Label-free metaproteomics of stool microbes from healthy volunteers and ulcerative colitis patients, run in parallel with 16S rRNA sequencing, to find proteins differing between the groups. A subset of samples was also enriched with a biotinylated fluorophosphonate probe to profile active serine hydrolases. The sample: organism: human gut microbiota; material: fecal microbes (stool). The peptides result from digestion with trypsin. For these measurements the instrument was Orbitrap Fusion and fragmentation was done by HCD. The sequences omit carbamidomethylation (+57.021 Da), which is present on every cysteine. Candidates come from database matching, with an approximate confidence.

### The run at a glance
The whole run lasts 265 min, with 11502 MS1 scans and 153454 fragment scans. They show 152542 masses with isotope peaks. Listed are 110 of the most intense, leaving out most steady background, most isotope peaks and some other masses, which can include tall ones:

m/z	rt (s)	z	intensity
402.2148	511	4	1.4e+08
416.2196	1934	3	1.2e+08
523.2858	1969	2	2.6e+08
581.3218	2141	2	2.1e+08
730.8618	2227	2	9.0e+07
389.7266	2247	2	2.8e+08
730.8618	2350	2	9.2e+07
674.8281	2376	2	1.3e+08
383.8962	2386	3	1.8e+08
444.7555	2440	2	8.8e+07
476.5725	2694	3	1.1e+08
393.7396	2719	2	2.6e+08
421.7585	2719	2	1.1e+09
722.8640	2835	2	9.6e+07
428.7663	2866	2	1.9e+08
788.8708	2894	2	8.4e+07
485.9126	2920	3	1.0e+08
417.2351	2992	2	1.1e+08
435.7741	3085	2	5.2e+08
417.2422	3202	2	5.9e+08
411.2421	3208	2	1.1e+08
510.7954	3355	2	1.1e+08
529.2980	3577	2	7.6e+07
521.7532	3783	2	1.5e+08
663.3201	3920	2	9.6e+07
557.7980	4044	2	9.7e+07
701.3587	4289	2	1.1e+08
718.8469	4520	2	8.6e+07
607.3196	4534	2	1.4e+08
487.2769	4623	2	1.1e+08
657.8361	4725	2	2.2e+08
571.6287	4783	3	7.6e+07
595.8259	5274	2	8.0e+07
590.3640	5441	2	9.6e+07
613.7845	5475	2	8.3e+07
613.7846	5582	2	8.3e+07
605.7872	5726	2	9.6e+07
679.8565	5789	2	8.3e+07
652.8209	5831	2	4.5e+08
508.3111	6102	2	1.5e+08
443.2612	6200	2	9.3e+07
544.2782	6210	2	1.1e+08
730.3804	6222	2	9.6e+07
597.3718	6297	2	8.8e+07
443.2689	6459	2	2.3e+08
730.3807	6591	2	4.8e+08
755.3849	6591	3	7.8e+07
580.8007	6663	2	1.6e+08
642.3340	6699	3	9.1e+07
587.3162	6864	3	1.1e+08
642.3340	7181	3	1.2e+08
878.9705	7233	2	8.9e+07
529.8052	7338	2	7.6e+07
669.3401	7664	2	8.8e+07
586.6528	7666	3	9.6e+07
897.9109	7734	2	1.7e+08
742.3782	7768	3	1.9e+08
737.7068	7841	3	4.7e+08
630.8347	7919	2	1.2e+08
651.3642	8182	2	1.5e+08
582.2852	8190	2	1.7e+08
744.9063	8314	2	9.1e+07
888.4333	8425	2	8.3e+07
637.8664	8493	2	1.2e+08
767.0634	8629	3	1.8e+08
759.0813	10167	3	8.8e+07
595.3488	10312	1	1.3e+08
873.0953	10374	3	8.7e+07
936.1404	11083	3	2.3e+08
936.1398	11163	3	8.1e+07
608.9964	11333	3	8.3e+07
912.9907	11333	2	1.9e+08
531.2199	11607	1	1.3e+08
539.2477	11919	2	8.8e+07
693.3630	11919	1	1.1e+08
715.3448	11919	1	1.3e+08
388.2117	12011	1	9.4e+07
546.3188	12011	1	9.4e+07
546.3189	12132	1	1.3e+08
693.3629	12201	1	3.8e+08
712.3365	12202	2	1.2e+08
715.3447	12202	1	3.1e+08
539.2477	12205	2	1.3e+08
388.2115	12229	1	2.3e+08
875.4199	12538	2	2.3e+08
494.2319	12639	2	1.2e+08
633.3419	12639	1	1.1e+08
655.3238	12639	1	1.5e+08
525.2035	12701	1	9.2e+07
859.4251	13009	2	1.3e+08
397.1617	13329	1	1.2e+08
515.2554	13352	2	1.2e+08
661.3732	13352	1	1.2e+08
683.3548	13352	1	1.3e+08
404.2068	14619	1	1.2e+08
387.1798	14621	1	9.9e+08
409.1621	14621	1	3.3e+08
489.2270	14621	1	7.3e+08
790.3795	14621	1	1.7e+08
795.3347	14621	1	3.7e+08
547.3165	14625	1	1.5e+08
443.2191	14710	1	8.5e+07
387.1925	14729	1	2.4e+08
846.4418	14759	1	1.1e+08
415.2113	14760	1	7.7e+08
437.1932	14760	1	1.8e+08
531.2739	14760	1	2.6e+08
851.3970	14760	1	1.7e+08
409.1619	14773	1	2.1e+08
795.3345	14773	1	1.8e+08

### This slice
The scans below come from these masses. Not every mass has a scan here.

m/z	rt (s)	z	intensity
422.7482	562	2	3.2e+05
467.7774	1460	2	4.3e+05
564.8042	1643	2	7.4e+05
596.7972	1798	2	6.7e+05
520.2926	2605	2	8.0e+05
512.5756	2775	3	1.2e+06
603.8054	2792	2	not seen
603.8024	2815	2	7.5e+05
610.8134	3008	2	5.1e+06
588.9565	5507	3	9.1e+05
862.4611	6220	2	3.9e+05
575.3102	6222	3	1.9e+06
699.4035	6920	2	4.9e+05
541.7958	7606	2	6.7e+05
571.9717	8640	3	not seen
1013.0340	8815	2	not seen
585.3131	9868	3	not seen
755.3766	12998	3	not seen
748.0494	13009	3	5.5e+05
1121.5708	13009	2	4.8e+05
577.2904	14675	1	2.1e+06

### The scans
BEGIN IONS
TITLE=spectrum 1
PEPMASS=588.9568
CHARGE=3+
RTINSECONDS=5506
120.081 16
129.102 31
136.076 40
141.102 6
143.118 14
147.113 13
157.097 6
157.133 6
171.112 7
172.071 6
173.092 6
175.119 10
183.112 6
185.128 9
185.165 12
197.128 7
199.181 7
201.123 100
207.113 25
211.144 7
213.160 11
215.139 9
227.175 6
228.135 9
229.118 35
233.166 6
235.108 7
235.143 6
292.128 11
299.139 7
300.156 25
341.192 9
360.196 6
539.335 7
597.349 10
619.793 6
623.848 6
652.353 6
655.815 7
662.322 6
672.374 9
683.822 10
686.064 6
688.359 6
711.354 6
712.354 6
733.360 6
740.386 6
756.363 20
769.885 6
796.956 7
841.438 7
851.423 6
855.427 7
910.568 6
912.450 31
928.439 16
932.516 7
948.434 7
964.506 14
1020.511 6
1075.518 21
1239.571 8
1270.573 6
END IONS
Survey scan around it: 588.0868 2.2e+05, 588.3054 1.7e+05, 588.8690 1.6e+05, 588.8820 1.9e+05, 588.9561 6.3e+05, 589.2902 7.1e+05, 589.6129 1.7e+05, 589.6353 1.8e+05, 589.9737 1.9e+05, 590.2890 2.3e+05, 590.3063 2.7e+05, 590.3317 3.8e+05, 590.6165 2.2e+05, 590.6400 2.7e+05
Ions assigned:
* 147.113 = y1
* 341.192 = y3
* 756.363 = y7
* 855.427 = y8
* 912.450 = y9
* 1075.518 = y10
* 619.793 = y11^2
* 683.822 = y13^2
* 733.360 = y14^2
* 229.118 = b2
* 300.156 = b3
* 129.102 = y1-H2O
* 201.123 = a2
* 143.118 = int AV-CO
* 157.097 = int VG
* 157.133 = int IA-CO
* 171.112 = int AV
* 185.128 = int IA
* 207.113 = int AY-CO
* 228.135 = int AVG
* 235.108 = int AY
* 292.128 = int GAY
* 136.076 = immonium Y
Candidate peptides:
  DIAVGAYYGVSQAEGHK (99%)

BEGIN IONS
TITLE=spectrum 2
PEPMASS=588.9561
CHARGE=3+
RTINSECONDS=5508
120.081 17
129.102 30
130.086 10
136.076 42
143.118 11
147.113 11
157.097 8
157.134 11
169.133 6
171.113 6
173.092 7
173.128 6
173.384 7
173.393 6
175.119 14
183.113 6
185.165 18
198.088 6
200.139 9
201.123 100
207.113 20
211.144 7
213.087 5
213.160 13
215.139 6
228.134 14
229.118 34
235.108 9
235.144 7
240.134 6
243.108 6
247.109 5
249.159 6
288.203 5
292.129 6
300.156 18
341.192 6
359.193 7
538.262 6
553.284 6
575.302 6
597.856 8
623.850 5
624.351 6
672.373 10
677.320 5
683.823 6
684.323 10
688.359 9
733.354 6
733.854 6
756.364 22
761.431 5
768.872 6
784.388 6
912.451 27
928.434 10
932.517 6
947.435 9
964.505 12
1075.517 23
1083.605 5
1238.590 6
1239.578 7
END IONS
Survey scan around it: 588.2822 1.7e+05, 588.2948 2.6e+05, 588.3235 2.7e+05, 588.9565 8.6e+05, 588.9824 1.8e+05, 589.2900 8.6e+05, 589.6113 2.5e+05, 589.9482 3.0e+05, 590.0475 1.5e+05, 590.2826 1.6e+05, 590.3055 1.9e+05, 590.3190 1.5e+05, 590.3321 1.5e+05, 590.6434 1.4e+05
Same precursor as scan 1 and at about the same time. Shared peaks include scan 1's b3, y1, y3, y7, y9, y10, y13^2 and y14^2.
Ions assigned:
* 147.113 = y1
* 341.192 = y3
* 756.364 = y7
* 912.451 = y9
* 1075.517 = y10
* 538.262 = y10^2
* 1238.590 = y11
* 683.823 = y13^2
* 733.354 = y14^2
* 768.872 = y15^2
* 229.118 = b2
* 300.156 = b3
* 129.102 = y1-H2O
* 130.086 = y1-NH3
* 201.123 = a2
* 143.118 = int AV-CO
* 157.097 = int VG
* 171.113 = int AV
* 207.113 = int AY-CO
* 228.134 = int AVG
* 235.108 = int AY
* 292.129 = int GAY
* 136.076 = immonium Y
* 733.854 = y14^2 iso1
Candidate peptides:
  DIAVGAYYGVSQAEGHK (99%)

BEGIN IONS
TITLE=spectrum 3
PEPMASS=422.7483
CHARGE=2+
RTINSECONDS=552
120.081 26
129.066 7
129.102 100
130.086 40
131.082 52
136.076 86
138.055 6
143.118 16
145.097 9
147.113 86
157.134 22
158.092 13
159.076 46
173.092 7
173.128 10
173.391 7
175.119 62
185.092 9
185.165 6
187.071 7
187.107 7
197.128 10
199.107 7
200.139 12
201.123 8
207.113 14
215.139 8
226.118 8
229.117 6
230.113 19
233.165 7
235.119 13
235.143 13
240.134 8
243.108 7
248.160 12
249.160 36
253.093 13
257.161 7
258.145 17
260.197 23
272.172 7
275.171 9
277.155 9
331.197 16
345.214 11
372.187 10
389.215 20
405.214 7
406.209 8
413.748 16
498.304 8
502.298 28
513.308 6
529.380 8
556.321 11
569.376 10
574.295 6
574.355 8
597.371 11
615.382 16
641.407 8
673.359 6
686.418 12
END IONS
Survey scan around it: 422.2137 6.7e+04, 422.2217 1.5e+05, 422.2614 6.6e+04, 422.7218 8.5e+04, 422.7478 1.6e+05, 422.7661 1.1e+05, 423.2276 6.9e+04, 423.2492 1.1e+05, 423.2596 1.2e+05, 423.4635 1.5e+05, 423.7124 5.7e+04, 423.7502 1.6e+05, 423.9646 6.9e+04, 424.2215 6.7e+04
Ions assigned:
* 147.113 = y1
* 275.171 = y2
* 389.215 = y3
* 502.298 = y4
* 615.382 = y5
* 686.418 = y6
* 159.076 = b2
* 230.113 = b3
* 129.102 = y1-H2O
* 130.086 = y1-NH3
* 257.161 = y2-H2O
* 258.145 = y2-NH3
* 372.187 = y3-NH3
* 131.082 = a2
Candidate peptides:
  SAALINQK (95%)

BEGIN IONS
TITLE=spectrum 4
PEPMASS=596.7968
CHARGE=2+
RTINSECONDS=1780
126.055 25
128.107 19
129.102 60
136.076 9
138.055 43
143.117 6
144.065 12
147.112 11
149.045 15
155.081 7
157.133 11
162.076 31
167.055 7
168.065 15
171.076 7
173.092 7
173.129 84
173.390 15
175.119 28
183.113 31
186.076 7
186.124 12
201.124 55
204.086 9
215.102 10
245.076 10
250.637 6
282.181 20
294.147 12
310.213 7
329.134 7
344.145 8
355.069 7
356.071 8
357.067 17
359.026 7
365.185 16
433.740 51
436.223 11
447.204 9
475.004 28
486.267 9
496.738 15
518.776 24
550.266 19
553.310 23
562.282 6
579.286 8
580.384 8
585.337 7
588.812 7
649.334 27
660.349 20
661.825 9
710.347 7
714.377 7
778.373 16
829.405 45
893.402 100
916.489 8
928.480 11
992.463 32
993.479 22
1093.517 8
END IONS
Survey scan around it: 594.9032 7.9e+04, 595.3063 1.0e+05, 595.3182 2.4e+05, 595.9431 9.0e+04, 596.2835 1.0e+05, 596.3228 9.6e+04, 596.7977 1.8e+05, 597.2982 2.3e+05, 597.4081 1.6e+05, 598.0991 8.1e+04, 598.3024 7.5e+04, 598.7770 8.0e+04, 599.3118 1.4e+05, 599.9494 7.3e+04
Ions assigned:
* 147.112 = y1
* 294.147 = y2
* 365.185 = y3
* 436.223 = y4
* 550.266 = y5
* 649.334 = y6
* 778.373 = y7
* 893.402 = y8
* 447.204 = y8^2
* 992.463 = y9
* 496.738 = y9^2
* 1093.517 = y10
* 201.124 = b2
* 129.102 = y1-H2O
* 486.267 = y5-CH4SO
* 585.337 = y6-CH4SO
* 714.377 = y7-CH4SO
* 829.405 = y8-CH4SO
* 183.113 = b2-H2O
* 282.181 = b3-H2O
* 173.129 = a2
* 344.145 = int VDE
Candidate peptides:
  VTVDEVNAAM[Oxidation]K (99%)

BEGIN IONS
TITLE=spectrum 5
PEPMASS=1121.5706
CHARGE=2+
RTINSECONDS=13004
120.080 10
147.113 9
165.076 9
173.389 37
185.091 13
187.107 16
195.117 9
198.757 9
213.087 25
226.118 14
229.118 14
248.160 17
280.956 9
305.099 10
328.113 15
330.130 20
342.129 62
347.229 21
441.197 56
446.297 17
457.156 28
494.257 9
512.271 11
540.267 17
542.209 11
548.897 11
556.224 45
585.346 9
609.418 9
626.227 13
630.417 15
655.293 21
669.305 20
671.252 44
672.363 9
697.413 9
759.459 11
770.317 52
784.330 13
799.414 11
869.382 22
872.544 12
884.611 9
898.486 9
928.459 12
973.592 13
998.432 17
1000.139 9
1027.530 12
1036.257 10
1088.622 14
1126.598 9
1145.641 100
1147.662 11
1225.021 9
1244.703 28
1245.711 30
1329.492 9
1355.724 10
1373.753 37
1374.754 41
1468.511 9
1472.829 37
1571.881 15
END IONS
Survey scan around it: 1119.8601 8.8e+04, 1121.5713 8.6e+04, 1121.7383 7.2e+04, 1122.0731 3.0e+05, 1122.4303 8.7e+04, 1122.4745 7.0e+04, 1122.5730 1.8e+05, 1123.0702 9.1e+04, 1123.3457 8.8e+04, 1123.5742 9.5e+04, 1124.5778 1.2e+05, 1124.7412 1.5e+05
Ions assigned:
* 147.113 = y1
* 248.160 = y2
* 347.229 = y3
* 446.297 = y4
* 630.417 = y6
* 759.459 = y7
* 872.544 = y8
* 973.592 = y9
* 1088.622 = y10
* 1145.641 = y11
* 1244.703 = y12
* 1373.753 = y13
* 1472.829 = y14
* 1571.881 = y15
* 330.130 = b3
* 542.209 = b5
* 671.252 = b6
* 770.317 = b7
* 869.382 = b8
* 998.432 = b9
* 187.107 = a2
* 185.091 = int DP-CO
* 213.087 = int DP
* 229.118 = int EV
* 328.113 = int DPD
* 342.129 = int PDE
* 441.197 = int PDEV
* 457.156 = int DPDE
* 540.267 = int PDEVV
* 669.305 = int PDEVVE
* 1245.711 = y12 iso1
* 1374.754 = y13 iso1
Candidate peptides:
  DVDPDEVVEVGDTIEALVVTK (99%)

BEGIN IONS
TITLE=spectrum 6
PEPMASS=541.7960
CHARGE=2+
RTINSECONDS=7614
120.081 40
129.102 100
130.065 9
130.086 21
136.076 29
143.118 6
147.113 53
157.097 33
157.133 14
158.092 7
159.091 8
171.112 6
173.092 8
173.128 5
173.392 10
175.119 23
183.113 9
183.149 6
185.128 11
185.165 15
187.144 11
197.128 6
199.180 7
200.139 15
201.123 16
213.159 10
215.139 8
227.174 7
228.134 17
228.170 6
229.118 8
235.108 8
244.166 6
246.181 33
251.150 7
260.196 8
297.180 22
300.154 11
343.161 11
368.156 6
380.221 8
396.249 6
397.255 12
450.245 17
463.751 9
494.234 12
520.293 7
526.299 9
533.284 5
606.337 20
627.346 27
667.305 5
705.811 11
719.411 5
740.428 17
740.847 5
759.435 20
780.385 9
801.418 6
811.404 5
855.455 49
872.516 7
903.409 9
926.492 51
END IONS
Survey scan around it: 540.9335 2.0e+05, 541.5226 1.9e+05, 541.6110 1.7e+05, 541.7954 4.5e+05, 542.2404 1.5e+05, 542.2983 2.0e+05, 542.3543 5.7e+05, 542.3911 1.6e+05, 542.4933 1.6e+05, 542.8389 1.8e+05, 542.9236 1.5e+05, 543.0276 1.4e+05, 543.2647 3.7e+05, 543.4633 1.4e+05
Ions assigned:
* 147.113 = y1
* 260.196 = y2
* 397.255 = y3
* 526.299 = y4
* 627.346 = y5
* 740.428 = y6
* 855.455 = y7
* 926.492 = y8
* 463.751 = y8^2
* 157.097 = b1
* 228.134 = b2
* 343.161 = b3
* 130.086 = y1-NH3
* 129.102 = a1
* 200.139 = a2
* 533.284 = prec-NH3^2
* 187.144 = int LT-CO
* 197.128 = int LT-H2O
* 201.123 = int DL-CO
* 215.139 = int LT
* 229.118 = int DL
* 251.150 = int HL
* 300.154 = int ADL
* 368.156 = int TEH
Candidate peptides:
  [Carbamyl]-IADLTEHLK (80%)

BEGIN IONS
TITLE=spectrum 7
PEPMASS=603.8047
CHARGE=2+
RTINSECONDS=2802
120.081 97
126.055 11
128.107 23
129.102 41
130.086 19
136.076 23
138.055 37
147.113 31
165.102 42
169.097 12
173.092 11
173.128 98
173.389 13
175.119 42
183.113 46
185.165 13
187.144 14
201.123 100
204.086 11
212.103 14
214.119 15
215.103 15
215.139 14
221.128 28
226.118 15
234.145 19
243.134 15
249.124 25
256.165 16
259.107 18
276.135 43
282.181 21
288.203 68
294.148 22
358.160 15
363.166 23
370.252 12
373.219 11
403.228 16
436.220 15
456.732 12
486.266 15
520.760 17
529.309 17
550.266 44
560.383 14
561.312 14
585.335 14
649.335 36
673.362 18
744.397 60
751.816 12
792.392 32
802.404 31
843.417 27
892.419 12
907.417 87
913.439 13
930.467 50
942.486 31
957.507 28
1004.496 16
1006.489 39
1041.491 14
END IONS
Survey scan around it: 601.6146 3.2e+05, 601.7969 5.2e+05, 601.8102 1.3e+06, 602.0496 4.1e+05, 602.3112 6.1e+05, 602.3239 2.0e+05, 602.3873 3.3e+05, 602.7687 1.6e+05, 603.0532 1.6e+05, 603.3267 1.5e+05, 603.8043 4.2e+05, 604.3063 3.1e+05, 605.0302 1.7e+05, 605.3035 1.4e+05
Relative to scan 4, the neutral mass is about 14.02 Da heavier. Shared peaks include that scan's b2, y1, y2, y4, y5 and y6. Shifted by that mass: scan 4's y7 to 792.392, y8 to 907.417, y9 to 1006.489.
Ions assigned:
* 147.113 = y1
* 294.148 = y2
* 436.220 = y4
* 550.266 = y5
* 649.335 = y6
* 792.392 = y7
* 907.417 = y8
* 1006.489 = y9
* 201.123 = b2
* 129.102 = y1-H2O
* 130.086 = y1-NH3
* 486.266 = y5-CH4SO
* 585.335 = y6-CH4SO
* 843.417 = y8-CH4SO
* 942.486 = y9-CH4SO
* 183.113 = b2-H2O
* 282.181 = b3-H2O
* 173.128 = a2
* 358.160 = int VDE[Methyl]
Candidate peptides:
  VTVDE[Methyl]VNAAM[Oxidation]K (85%)

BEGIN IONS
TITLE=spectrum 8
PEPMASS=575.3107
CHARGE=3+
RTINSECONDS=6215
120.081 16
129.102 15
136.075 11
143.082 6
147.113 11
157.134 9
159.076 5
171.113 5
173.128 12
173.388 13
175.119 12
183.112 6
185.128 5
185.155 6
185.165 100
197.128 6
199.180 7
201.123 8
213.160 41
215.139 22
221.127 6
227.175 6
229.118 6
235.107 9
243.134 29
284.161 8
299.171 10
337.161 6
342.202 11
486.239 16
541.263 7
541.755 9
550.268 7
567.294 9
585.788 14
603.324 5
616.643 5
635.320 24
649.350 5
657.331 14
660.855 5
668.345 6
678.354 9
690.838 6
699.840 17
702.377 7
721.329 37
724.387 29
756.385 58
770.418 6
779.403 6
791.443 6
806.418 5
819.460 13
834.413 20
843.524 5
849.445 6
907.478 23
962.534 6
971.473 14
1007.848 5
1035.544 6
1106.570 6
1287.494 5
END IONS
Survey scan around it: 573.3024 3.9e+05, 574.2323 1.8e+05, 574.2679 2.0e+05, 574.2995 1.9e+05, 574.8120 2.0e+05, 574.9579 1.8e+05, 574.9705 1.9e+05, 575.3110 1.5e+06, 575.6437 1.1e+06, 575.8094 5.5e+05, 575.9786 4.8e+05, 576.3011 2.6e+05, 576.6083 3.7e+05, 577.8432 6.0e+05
Ions assigned:
* 175.119 = y1
* 721.329 = y6
* 834.413 = y7
* 971.473 = y8
* 486.239 = y8^2
* 550.268 = y9^2
* 585.788 = y10^2
* 635.320 = y11^2
* 699.840 = y12^2
* 756.385 = y13^2
* 213.160 = b2
* 657.331 = y6-CH4SO
* 770.418 = y7-CH4SO
* 907.478 = y8-CH4SO
* 541.263 = y9-H2O^2
* 541.755 = y9-NH3^2
* 1106.570 = y10-CH4SO
* 603.324 = y11-CH4SO^2
* 690.838 = y12-H2O^2
* 724.387 = y13-CH4SO^2
* 185.165 = a2
* 171.113 = int VA
* 201.123 = int EV-CO
* 215.139 = int LE-CO
* 229.118 = int EV
* 243.134 = int LE
* 299.171 = int VAQ
* 337.161 = int AQH
* 342.202 = int VLE
Candidate peptides:
  LVLEVAQHLGENM[Oxidation]VR (99%)

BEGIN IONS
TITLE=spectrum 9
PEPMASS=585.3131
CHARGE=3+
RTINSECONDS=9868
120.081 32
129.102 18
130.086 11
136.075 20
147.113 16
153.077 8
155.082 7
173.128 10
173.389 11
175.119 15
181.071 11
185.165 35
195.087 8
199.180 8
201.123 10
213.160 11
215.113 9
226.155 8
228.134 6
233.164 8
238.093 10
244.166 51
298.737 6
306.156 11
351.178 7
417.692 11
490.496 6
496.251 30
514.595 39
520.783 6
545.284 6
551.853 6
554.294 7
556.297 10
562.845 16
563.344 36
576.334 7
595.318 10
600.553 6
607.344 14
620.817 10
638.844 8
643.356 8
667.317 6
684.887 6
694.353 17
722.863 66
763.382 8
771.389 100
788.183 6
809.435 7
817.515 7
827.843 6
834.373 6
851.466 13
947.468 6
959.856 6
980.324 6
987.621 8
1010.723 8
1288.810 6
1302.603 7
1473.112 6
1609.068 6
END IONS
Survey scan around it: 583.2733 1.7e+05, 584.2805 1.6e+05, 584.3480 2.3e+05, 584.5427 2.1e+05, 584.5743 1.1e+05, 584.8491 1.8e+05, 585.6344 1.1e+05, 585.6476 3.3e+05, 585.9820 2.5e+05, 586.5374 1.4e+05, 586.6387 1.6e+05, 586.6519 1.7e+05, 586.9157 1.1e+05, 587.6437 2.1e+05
Ions assigned: nothing assigned
Candidate peptides: unassigned

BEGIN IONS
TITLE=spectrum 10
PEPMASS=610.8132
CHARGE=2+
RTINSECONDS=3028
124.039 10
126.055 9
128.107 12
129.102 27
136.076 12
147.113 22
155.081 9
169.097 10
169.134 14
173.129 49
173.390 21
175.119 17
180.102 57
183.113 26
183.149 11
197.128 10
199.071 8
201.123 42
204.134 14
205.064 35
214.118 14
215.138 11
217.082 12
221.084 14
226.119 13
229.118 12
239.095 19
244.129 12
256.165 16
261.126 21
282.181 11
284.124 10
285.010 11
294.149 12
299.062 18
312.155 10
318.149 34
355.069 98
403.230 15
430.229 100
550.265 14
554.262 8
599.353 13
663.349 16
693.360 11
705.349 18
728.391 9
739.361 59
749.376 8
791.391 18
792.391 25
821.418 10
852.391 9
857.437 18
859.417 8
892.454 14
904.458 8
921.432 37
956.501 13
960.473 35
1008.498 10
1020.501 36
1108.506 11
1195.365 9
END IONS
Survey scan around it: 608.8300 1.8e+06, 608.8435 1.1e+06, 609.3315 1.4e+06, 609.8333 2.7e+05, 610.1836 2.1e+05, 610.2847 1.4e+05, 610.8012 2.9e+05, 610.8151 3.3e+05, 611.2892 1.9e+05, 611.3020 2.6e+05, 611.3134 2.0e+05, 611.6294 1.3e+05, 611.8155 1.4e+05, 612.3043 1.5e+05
Ions assigned:
* 147.113 = y1
* 294.149 = y2
* 550.265 = y5
* 663.349 = y6
* 792.391 = y7
* 921.432 = y8
* 1020.501 = y9
* 201.123 = b2
* 129.102 = y1-H2O
* 599.353 = y6-CH4SO
* 728.391 = y7-CH4SO
* 857.437 = y8-CH4SO
* 956.501 = y9-CH4SO
* 183.113 = b2-H2O
* 282.181 = b3-H2O
* 173.129 = a2
Candidate peptides:
  VTVEEINAAM[Oxidation]K (99%)

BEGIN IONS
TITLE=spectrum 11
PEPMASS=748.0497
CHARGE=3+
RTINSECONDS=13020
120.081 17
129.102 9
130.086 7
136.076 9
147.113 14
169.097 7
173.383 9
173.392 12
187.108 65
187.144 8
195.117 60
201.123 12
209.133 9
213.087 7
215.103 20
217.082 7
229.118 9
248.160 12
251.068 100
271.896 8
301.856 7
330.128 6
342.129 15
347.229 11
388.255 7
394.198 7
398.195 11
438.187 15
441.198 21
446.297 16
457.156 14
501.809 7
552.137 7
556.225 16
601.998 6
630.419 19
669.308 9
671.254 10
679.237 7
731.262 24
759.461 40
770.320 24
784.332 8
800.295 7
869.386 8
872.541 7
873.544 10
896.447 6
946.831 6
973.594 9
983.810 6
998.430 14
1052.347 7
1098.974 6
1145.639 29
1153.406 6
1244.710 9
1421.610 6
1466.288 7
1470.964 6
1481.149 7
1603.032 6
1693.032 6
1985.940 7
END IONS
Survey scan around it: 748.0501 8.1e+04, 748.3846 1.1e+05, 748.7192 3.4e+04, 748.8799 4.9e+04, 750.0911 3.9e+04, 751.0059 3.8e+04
Same neutral mass as scan 5, at another charge and at about the same time. Shared peaks include scan 5's y3, y4, y6, y7, y8, y9, y11 and y12.
Ions assigned:
* 147.113 = y1
* 248.160 = y2
* 347.229 = y3
* 446.297 = y4
* 630.419 = y6
* 759.461 = y7
* 872.541 = y8
* 973.594 = y9
* 1145.639 = y11
* 1244.710 = y12
* 215.103 = b2
* 330.128 = b3
* 671.254 = b6
* 770.320 = b7
* 869.386 = b8
* 998.430 = b9
* 129.102 = y1-H2O
* 130.086 = y1-NH3
* 187.108 = a2
* 342.129 = int PDE
* 441.198 = int PDEV
* 457.156 = int DPDE
* 669.308 = int PDEVVE
Candidate peptides:
  DVDPDEVVEVGDTIEALVVTK (99%)

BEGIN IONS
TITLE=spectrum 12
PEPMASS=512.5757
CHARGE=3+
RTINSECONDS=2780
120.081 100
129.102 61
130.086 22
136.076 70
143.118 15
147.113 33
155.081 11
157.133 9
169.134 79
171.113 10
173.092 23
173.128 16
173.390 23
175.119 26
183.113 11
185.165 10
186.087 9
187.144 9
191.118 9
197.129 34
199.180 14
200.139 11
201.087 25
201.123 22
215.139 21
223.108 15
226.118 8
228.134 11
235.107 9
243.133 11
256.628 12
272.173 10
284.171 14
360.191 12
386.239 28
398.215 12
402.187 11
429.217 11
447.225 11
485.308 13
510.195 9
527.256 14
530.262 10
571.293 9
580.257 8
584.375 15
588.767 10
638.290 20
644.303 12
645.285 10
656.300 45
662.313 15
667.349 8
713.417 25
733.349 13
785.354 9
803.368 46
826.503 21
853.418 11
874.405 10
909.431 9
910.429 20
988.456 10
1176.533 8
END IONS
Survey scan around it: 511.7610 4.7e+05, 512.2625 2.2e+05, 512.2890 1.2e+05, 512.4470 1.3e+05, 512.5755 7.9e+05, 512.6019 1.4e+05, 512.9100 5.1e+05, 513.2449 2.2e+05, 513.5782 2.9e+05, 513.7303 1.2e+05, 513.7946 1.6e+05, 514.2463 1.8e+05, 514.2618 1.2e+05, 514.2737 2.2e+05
Ions assigned:
* 147.113 = y1
* 284.171 = y2
* 398.215 = y3
* 527.256 = y4
* 656.300 = y5
* 803.368 = y6
* 402.187 = y6^2
* 874.405 = y7
* 988.456 = y8
* 1176.533 = y10
* 588.767 = y10^2
* 197.129 = b2
* 360.191 = b3
* 447.225 = b4
* 662.313 = b6
* 733.349 = b7
* 129.102 = y1-H2O
* 130.086 = y1-NH3
* 638.290 = y5-H2O
* 785.354 = y6-H2O
* 580.257 = y10-NH3^2
* 429.217 = b4-H2O
* 530.262 = b5-H2O
* 644.303 = b6-H2O
* 645.285 = b6-NH3
* 169.134 = a2
* 186.087 = int NA
* 510.195 = int EENH
* 120.081 = immonium F
* 136.076 = immonium Y
Candidate peptides:
  PVYSTNAFEENHK (99%)

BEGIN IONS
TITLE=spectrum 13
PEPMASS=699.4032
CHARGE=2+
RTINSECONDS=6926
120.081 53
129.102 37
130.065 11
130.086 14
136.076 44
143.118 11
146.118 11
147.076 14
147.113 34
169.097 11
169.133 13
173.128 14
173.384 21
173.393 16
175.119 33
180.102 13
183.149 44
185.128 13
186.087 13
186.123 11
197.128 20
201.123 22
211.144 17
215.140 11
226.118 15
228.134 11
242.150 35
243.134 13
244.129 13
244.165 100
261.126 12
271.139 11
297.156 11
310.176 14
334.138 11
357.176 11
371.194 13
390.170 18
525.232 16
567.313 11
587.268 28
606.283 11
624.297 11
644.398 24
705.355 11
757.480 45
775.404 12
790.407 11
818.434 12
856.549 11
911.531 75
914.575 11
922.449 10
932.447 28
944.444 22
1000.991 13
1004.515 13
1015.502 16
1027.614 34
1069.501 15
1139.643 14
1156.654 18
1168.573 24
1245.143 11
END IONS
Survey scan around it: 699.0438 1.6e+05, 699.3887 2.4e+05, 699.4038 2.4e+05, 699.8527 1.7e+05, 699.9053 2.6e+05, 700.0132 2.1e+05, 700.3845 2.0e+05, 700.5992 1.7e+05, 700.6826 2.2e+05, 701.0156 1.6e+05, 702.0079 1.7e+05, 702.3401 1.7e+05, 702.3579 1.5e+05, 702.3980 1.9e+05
Ions assigned:
* 147.113 = y1
* 244.165 = y2
* 644.398 = y6
* 757.480 = y7
* 856.549 = y8
* 1027.614 = y10
* 1156.654 = y11
* 242.150 = b3
* 371.194 = b4
* 129.102 = y1-H2O
* 130.086 = y1-NH3
* 525.232 = b6-NH3
* 624.297 = b7-NH3
* 271.139 = int NGV
* 357.176 = int LEN
Candidate peptides:
  AGLENGVLTVTVPK (99%)

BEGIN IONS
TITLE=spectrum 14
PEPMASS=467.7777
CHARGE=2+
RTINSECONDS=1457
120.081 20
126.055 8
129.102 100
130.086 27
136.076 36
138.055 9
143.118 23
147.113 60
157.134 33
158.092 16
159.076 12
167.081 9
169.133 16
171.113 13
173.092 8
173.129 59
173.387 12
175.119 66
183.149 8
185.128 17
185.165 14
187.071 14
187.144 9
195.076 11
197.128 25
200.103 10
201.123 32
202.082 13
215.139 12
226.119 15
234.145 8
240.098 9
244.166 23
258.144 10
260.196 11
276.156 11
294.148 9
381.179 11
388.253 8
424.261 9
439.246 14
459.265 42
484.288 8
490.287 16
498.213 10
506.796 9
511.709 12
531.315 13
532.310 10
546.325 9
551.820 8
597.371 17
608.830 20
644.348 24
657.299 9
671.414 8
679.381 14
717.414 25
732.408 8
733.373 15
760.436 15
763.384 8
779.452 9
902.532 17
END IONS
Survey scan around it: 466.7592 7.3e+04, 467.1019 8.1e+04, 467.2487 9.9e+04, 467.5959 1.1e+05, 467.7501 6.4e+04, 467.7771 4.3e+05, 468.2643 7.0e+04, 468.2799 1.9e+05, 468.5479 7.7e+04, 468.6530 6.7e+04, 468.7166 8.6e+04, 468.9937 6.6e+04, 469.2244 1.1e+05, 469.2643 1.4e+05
Ions assigned:
* 175.119 = y1
* 679.381 = y5
* 484.288 = b4
* 597.371 = b5
* 760.436 = b6
* 158.092 = y1-NH3
* 459.265 = prec-NH3^2
* 136.076 = immonium Y
Candidate peptides:
  RVEVLYR (65%)

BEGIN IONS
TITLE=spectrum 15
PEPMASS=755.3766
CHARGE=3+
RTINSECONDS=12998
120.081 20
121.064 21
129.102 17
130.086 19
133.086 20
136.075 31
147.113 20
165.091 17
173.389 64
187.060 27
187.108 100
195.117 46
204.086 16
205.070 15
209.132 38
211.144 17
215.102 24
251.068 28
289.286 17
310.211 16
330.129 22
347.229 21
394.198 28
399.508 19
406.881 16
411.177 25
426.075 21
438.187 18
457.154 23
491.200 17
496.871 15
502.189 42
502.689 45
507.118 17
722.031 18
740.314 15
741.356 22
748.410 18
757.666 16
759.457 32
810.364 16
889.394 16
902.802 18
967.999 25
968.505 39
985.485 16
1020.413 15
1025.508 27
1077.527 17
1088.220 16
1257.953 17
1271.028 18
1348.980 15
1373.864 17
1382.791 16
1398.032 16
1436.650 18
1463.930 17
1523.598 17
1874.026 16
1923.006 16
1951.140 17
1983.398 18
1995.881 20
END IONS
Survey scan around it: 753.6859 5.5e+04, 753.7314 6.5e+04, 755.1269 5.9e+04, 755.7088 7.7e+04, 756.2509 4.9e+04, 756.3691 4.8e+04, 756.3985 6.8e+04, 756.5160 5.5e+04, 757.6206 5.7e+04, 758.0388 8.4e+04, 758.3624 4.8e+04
Ions assigned:
* 147.113 = y1
* 347.229 = y3
* 759.457 = y7
* 967.999 = y18^2
* 1025.508 = y19^2
* 215.102 = b2
* 330.129 = b3
* 1020.413 = b9
* 129.102 = y1-H2O
* 130.086 = y1-NH3
* 187.108 = a2
* 457.154 = int DPDE
* 968.505 = y18^2 iso1
Candidate peptides:
  DVDPDEVVEVGDTIEALVVTK and a sodium ion in place of a proton (+21.982 Da), position not fixed by the fragments (40%)

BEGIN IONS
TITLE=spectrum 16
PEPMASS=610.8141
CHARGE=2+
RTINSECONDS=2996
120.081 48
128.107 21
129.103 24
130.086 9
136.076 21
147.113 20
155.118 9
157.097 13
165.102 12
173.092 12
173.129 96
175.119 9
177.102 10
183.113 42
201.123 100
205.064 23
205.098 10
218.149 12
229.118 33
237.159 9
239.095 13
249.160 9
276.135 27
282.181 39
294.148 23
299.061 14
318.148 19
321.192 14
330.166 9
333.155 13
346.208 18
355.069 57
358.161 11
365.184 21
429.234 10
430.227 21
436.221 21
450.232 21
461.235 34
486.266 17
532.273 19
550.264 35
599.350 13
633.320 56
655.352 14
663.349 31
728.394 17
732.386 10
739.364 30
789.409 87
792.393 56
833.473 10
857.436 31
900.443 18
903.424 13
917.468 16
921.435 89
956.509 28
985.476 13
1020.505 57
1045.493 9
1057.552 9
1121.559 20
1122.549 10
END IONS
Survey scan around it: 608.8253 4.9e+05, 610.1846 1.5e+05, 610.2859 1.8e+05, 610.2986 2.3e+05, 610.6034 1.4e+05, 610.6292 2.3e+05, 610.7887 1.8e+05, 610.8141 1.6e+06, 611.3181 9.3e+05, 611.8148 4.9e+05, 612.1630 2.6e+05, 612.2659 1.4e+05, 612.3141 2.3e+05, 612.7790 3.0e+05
The same precursor as scan 10. The peaks in common include that scan's b2, y1, y2, y5, y6, y7, y8 and y9.
Ions assigned:
* 147.113 = y1
* 294.148 = y2
* 365.184 = y3
* 436.221 = y4
* 550.264 = y5
* 663.349 = y6
* 792.393 = y7
* 921.435 = y8
* 1020.505 = y9
* 1121.559 = y10
* 201.123 = b2
* 429.234 = b4
* 129.103 = y1-H2O
* 130.086 = y1-NH3
* 486.266 = y5-CH4SO
* 599.350 = y6-CH4SO
* 728.394 = y7-CH4SO
* 857.436 = y8-CH4SO
* 903.424 = y8-H2O
* 956.509 = y9-CH4SO
* 1057.552 = y10-CH4SO
* 183.113 = b2-H2O
* 282.181 = b3-H2O
* 173.129 = a2
* 229.118 = int VE
* 330.166 = int TVE
* 358.161 = int VEE
Candidate peptides:
  VTVEEINAAM[Oxidation]K (99%)

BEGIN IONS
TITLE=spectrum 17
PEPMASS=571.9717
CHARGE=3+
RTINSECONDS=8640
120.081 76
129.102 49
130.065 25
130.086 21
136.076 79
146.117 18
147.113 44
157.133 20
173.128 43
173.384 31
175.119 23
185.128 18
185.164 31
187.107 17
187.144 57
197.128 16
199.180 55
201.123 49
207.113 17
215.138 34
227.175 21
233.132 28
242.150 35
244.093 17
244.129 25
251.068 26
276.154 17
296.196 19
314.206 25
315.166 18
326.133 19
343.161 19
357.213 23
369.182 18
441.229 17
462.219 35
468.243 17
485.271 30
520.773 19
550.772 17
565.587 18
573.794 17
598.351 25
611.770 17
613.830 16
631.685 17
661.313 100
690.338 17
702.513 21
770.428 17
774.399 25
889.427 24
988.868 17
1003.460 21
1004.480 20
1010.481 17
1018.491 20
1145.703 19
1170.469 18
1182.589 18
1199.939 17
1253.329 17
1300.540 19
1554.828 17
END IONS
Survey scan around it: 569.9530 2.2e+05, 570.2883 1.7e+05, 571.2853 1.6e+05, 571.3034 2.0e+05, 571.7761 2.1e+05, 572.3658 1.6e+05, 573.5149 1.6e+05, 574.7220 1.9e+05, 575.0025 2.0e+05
Ions assigned:
* 147.113 = y1
* 276.154 = y2
* 462.219 = y4
* 661.313 = y6
* 774.399 = y7
* 889.427 = y8
* 1003.460 = y9
* 242.150 = b2
* 485.271 = b5
* 598.351 = b6
* 129.102 = y1-H2O
* 130.086 = y1-NH3
* 468.243 = b5-NH3
* 244.129 = int SGV
* 343.161 = int LND
* 357.213 = int SGVL
Candidate peptides:
  IQSGVLLNDLAQDAEK (99%)

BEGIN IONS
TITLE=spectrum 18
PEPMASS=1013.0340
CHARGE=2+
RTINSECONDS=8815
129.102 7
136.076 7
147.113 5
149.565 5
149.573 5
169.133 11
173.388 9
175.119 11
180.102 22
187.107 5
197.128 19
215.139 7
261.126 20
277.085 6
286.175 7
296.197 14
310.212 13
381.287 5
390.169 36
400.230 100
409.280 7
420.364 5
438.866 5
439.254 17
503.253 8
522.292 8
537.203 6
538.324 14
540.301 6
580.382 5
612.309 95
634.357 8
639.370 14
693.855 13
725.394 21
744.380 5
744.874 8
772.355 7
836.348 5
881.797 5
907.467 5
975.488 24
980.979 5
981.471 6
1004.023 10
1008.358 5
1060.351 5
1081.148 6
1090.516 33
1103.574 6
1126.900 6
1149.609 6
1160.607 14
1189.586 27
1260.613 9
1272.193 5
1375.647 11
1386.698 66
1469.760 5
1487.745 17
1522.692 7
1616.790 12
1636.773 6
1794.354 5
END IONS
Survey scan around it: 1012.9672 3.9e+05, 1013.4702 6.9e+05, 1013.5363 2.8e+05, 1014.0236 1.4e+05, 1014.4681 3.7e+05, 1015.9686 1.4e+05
Ions assigned: nothing assigned
Candidate peptides: no peptide assigned

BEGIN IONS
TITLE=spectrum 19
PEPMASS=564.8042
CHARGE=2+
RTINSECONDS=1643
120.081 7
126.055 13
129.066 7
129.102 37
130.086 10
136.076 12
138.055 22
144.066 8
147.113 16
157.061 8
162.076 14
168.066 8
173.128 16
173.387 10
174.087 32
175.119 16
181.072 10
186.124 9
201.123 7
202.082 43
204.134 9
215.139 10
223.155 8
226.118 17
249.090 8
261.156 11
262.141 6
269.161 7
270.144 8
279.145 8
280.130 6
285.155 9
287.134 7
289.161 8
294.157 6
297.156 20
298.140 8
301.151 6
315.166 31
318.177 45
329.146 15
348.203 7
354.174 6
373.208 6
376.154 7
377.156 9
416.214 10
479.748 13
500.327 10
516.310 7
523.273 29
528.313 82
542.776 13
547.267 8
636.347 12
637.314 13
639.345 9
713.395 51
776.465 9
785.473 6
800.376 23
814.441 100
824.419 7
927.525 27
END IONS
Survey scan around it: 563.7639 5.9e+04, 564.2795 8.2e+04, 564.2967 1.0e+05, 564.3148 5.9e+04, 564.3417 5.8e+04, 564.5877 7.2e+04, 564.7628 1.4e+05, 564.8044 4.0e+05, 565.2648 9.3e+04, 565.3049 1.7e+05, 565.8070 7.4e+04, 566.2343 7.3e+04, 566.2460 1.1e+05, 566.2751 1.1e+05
Ions assigned:
* 147.113 = y1
* 204.134 = y2
* 261.156 = y3
* 318.177 = y4
* 528.313 = y6
* 713.395 = y8
* 814.441 = y9
* 927.525 = y10
* 202.082 = b2
* 315.166 = b3
* 416.214 = b4
* 129.102 = y1-H2O
* 130.086 = y1-NH3
* 186.124 = y2-H2O
* 301.151 = y4-NH3
* 639.345 = y7-NH3
* 297.156 = b3-H2O
* 298.140 = b3-NH3
* 174.087 = a2
* 173.128 = int SL-CO
* 201.123 = int SL
* 215.139 = int LT
* 226.118 = int QP
* 285.155 = int IGGG
* 287.134 = int TGQ
Candidate peptides:
  NSLTGQPIGGGK (99%)

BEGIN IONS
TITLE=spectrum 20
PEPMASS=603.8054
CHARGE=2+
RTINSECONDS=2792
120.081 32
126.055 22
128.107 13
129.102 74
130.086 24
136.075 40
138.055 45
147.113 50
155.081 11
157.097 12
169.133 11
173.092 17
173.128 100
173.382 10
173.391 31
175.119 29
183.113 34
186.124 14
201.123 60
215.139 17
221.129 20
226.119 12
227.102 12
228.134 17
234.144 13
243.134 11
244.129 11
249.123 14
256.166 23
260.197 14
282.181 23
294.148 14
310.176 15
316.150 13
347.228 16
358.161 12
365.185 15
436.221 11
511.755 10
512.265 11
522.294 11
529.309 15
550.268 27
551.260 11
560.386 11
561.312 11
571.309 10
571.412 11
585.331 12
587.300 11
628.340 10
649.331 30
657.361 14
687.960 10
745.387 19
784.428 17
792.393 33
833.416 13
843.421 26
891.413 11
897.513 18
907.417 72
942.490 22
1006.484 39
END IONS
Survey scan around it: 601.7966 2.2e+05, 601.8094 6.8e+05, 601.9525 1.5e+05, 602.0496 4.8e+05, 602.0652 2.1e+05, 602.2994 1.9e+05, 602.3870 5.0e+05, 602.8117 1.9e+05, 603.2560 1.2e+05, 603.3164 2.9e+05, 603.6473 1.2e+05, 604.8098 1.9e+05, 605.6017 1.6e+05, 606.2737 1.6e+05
The same precursor as scan 7 and at about the same time. Shared peaks include that scan's y1, y2, y4, y5, y6, y7, y8 and y9.
Ions assigned:
* 147.113 = y1
* 294.148 = y2
* 365.185 = y3
* 436.221 = y4
* 550.268 = y5
* 649.331 = y6
* 792.393 = y7
* 907.417 = y8
* 1006.484 = y9
* 201.123 = b2
* 129.102 = y1-H2O
* 130.086 = y1-NH3
* 585.331 = y6-CH4SO
* 843.421 = y8-CH4SO
* 942.490 = y9-CH4SO
* 183.113 = b2-H2O
* 282.181 = b3-H2O
* 173.128 = a2
* 316.150 = int TVD
* 358.161 = int VDE[Methyl]
Candidate peptides:
  VTVDE[Methyl]VNAAM[Oxidation]K (85%)

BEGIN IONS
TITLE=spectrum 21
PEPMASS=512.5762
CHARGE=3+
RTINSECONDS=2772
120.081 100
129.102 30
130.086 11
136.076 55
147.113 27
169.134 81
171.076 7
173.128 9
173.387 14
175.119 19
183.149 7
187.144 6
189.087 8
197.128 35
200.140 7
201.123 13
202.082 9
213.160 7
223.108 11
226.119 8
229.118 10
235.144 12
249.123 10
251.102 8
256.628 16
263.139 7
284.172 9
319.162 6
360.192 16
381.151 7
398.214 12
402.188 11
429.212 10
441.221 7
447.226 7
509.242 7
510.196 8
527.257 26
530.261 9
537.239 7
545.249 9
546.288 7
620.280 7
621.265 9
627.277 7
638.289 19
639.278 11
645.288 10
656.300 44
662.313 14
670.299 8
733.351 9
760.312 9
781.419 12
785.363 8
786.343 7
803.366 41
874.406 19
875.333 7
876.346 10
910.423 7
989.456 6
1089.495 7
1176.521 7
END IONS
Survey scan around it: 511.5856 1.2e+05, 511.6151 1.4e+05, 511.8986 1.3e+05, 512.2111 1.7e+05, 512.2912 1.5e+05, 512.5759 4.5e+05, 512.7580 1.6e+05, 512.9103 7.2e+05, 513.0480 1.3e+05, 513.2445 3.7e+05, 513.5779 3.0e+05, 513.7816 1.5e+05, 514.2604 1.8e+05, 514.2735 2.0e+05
The same precursor as scan 12 and at about the same time. Recurring here: scan 12's y2, y3, y4, y5, y6, y6^2, y7 and y10.
Ions assigned:
* 147.113 = y1
* 284.172 = y2
* 398.214 = y3
* 527.257 = y4
* 656.300 = y5
* 803.366 = y6
* 402.188 = y6^2
* 874.406 = y7
* 1089.495 = y9
* 545.249 = y9^2
* 1176.521 = y10
* 670.299 = y11^2
* 197.128 = b2
* 360.192 = b3
* 447.226 = b4
* 662.313 = b6
* 733.351 = b7
* 129.102 = y1-H2O
* 130.086 = y1-NH3
* 509.242 = y4-H2O
* 638.289 = y5-H2O
* 639.278 = y5-NH3
* 785.363 = y6-H2O
* 786.343 = y6-NH3
* 429.212 = b4-H2O
* 530.261 = b5-H2O
* 645.288 = b6-NH3
* 169.134 = a2
* 171.076 = int ST-H2O
* 189.087 = int ST
* 223.108 = int YS-CO
* 235.144 = int VY-CO
* 251.102 = int YS
* 263.139 = int VY
* 381.151 = int ENH
* 510.196 = int EENH
* 120.081 = immonium F
* 136.076 = immonium Y
Candidate peptides:
  PVYSTNAFEENHK (99%)

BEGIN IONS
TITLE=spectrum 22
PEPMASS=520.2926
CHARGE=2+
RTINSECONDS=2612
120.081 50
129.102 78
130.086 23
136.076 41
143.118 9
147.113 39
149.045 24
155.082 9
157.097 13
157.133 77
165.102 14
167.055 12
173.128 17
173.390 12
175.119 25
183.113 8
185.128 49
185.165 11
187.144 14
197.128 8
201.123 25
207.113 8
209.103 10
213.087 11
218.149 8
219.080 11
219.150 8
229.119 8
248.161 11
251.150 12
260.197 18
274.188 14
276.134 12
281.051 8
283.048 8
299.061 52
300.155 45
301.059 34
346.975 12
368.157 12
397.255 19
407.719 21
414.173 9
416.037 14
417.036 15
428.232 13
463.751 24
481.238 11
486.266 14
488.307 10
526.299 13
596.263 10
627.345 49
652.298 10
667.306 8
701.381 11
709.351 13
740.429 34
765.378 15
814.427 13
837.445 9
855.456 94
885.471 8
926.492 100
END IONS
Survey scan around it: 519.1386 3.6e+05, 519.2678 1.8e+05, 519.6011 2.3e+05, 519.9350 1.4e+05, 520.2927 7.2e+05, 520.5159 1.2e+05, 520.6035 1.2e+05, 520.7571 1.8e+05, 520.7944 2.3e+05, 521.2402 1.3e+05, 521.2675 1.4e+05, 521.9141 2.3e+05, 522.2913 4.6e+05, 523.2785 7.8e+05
Ions assigned:
* 147.113 = y1
* 260.197 = y2
* 397.255 = y3
* 526.299 = y4
* 627.345 = y5
* 740.429 = y6
* 855.456 = y7
* 428.232 = y7^2
* 926.492 = y8
* 463.751 = y8^2
* 185.128 = b2
* 300.155 = b3
* 129.102 = y1-H2O
* 130.086 = y1-NH3
* 837.445 = y7-H2O
* 157.133 = a2
* 201.123 = int DL-CO
* 229.119 = int DL
* 251.150 = int HL
* 368.157 = int TEH
* 481.238 = int LTEH
Candidate peptides:
  IADLTEHLK (99%)

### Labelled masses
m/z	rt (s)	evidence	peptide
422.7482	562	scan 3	SAALINQK
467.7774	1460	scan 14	RVEVLYR (uncertain)
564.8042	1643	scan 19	NSLTGQPIGGGK
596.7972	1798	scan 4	VTVDEVNAAM[Oxidation]K
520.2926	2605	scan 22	IADLTEHLK
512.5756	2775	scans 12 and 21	PVYSTNAFEENHK
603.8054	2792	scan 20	VTVDE[Methyl]VNAAM[Oxidation]K
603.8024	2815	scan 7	VTVDE[Methyl]VNAAM[Oxidation]K
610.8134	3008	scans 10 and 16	VTVEEINAAM[Oxidation]K
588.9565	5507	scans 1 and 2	DIAVGAYYGVSQAEGHK
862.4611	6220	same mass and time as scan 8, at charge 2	LVLEVAQHLGENM[Oxidation]VR
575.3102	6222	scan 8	LVLEVAQHLGENM[Oxidation]VR
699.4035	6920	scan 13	AGLENGVLTVTVPK
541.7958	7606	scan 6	[Carbamyl]-IADLTEHLK (uncertain)
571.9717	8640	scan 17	IQSGVLLNDLAQDAEK
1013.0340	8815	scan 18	not assigned
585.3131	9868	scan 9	not assigned
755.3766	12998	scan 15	DVDPDEVVEVGDTIEALVVTK + a sodium ion in place of a proton (+21.982 Da) (site open) (only a guess)
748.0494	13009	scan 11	DVDPDEVVEVGDTIEALVVTK
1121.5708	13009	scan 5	DVDPDEVVEVGDTIEALVVTK
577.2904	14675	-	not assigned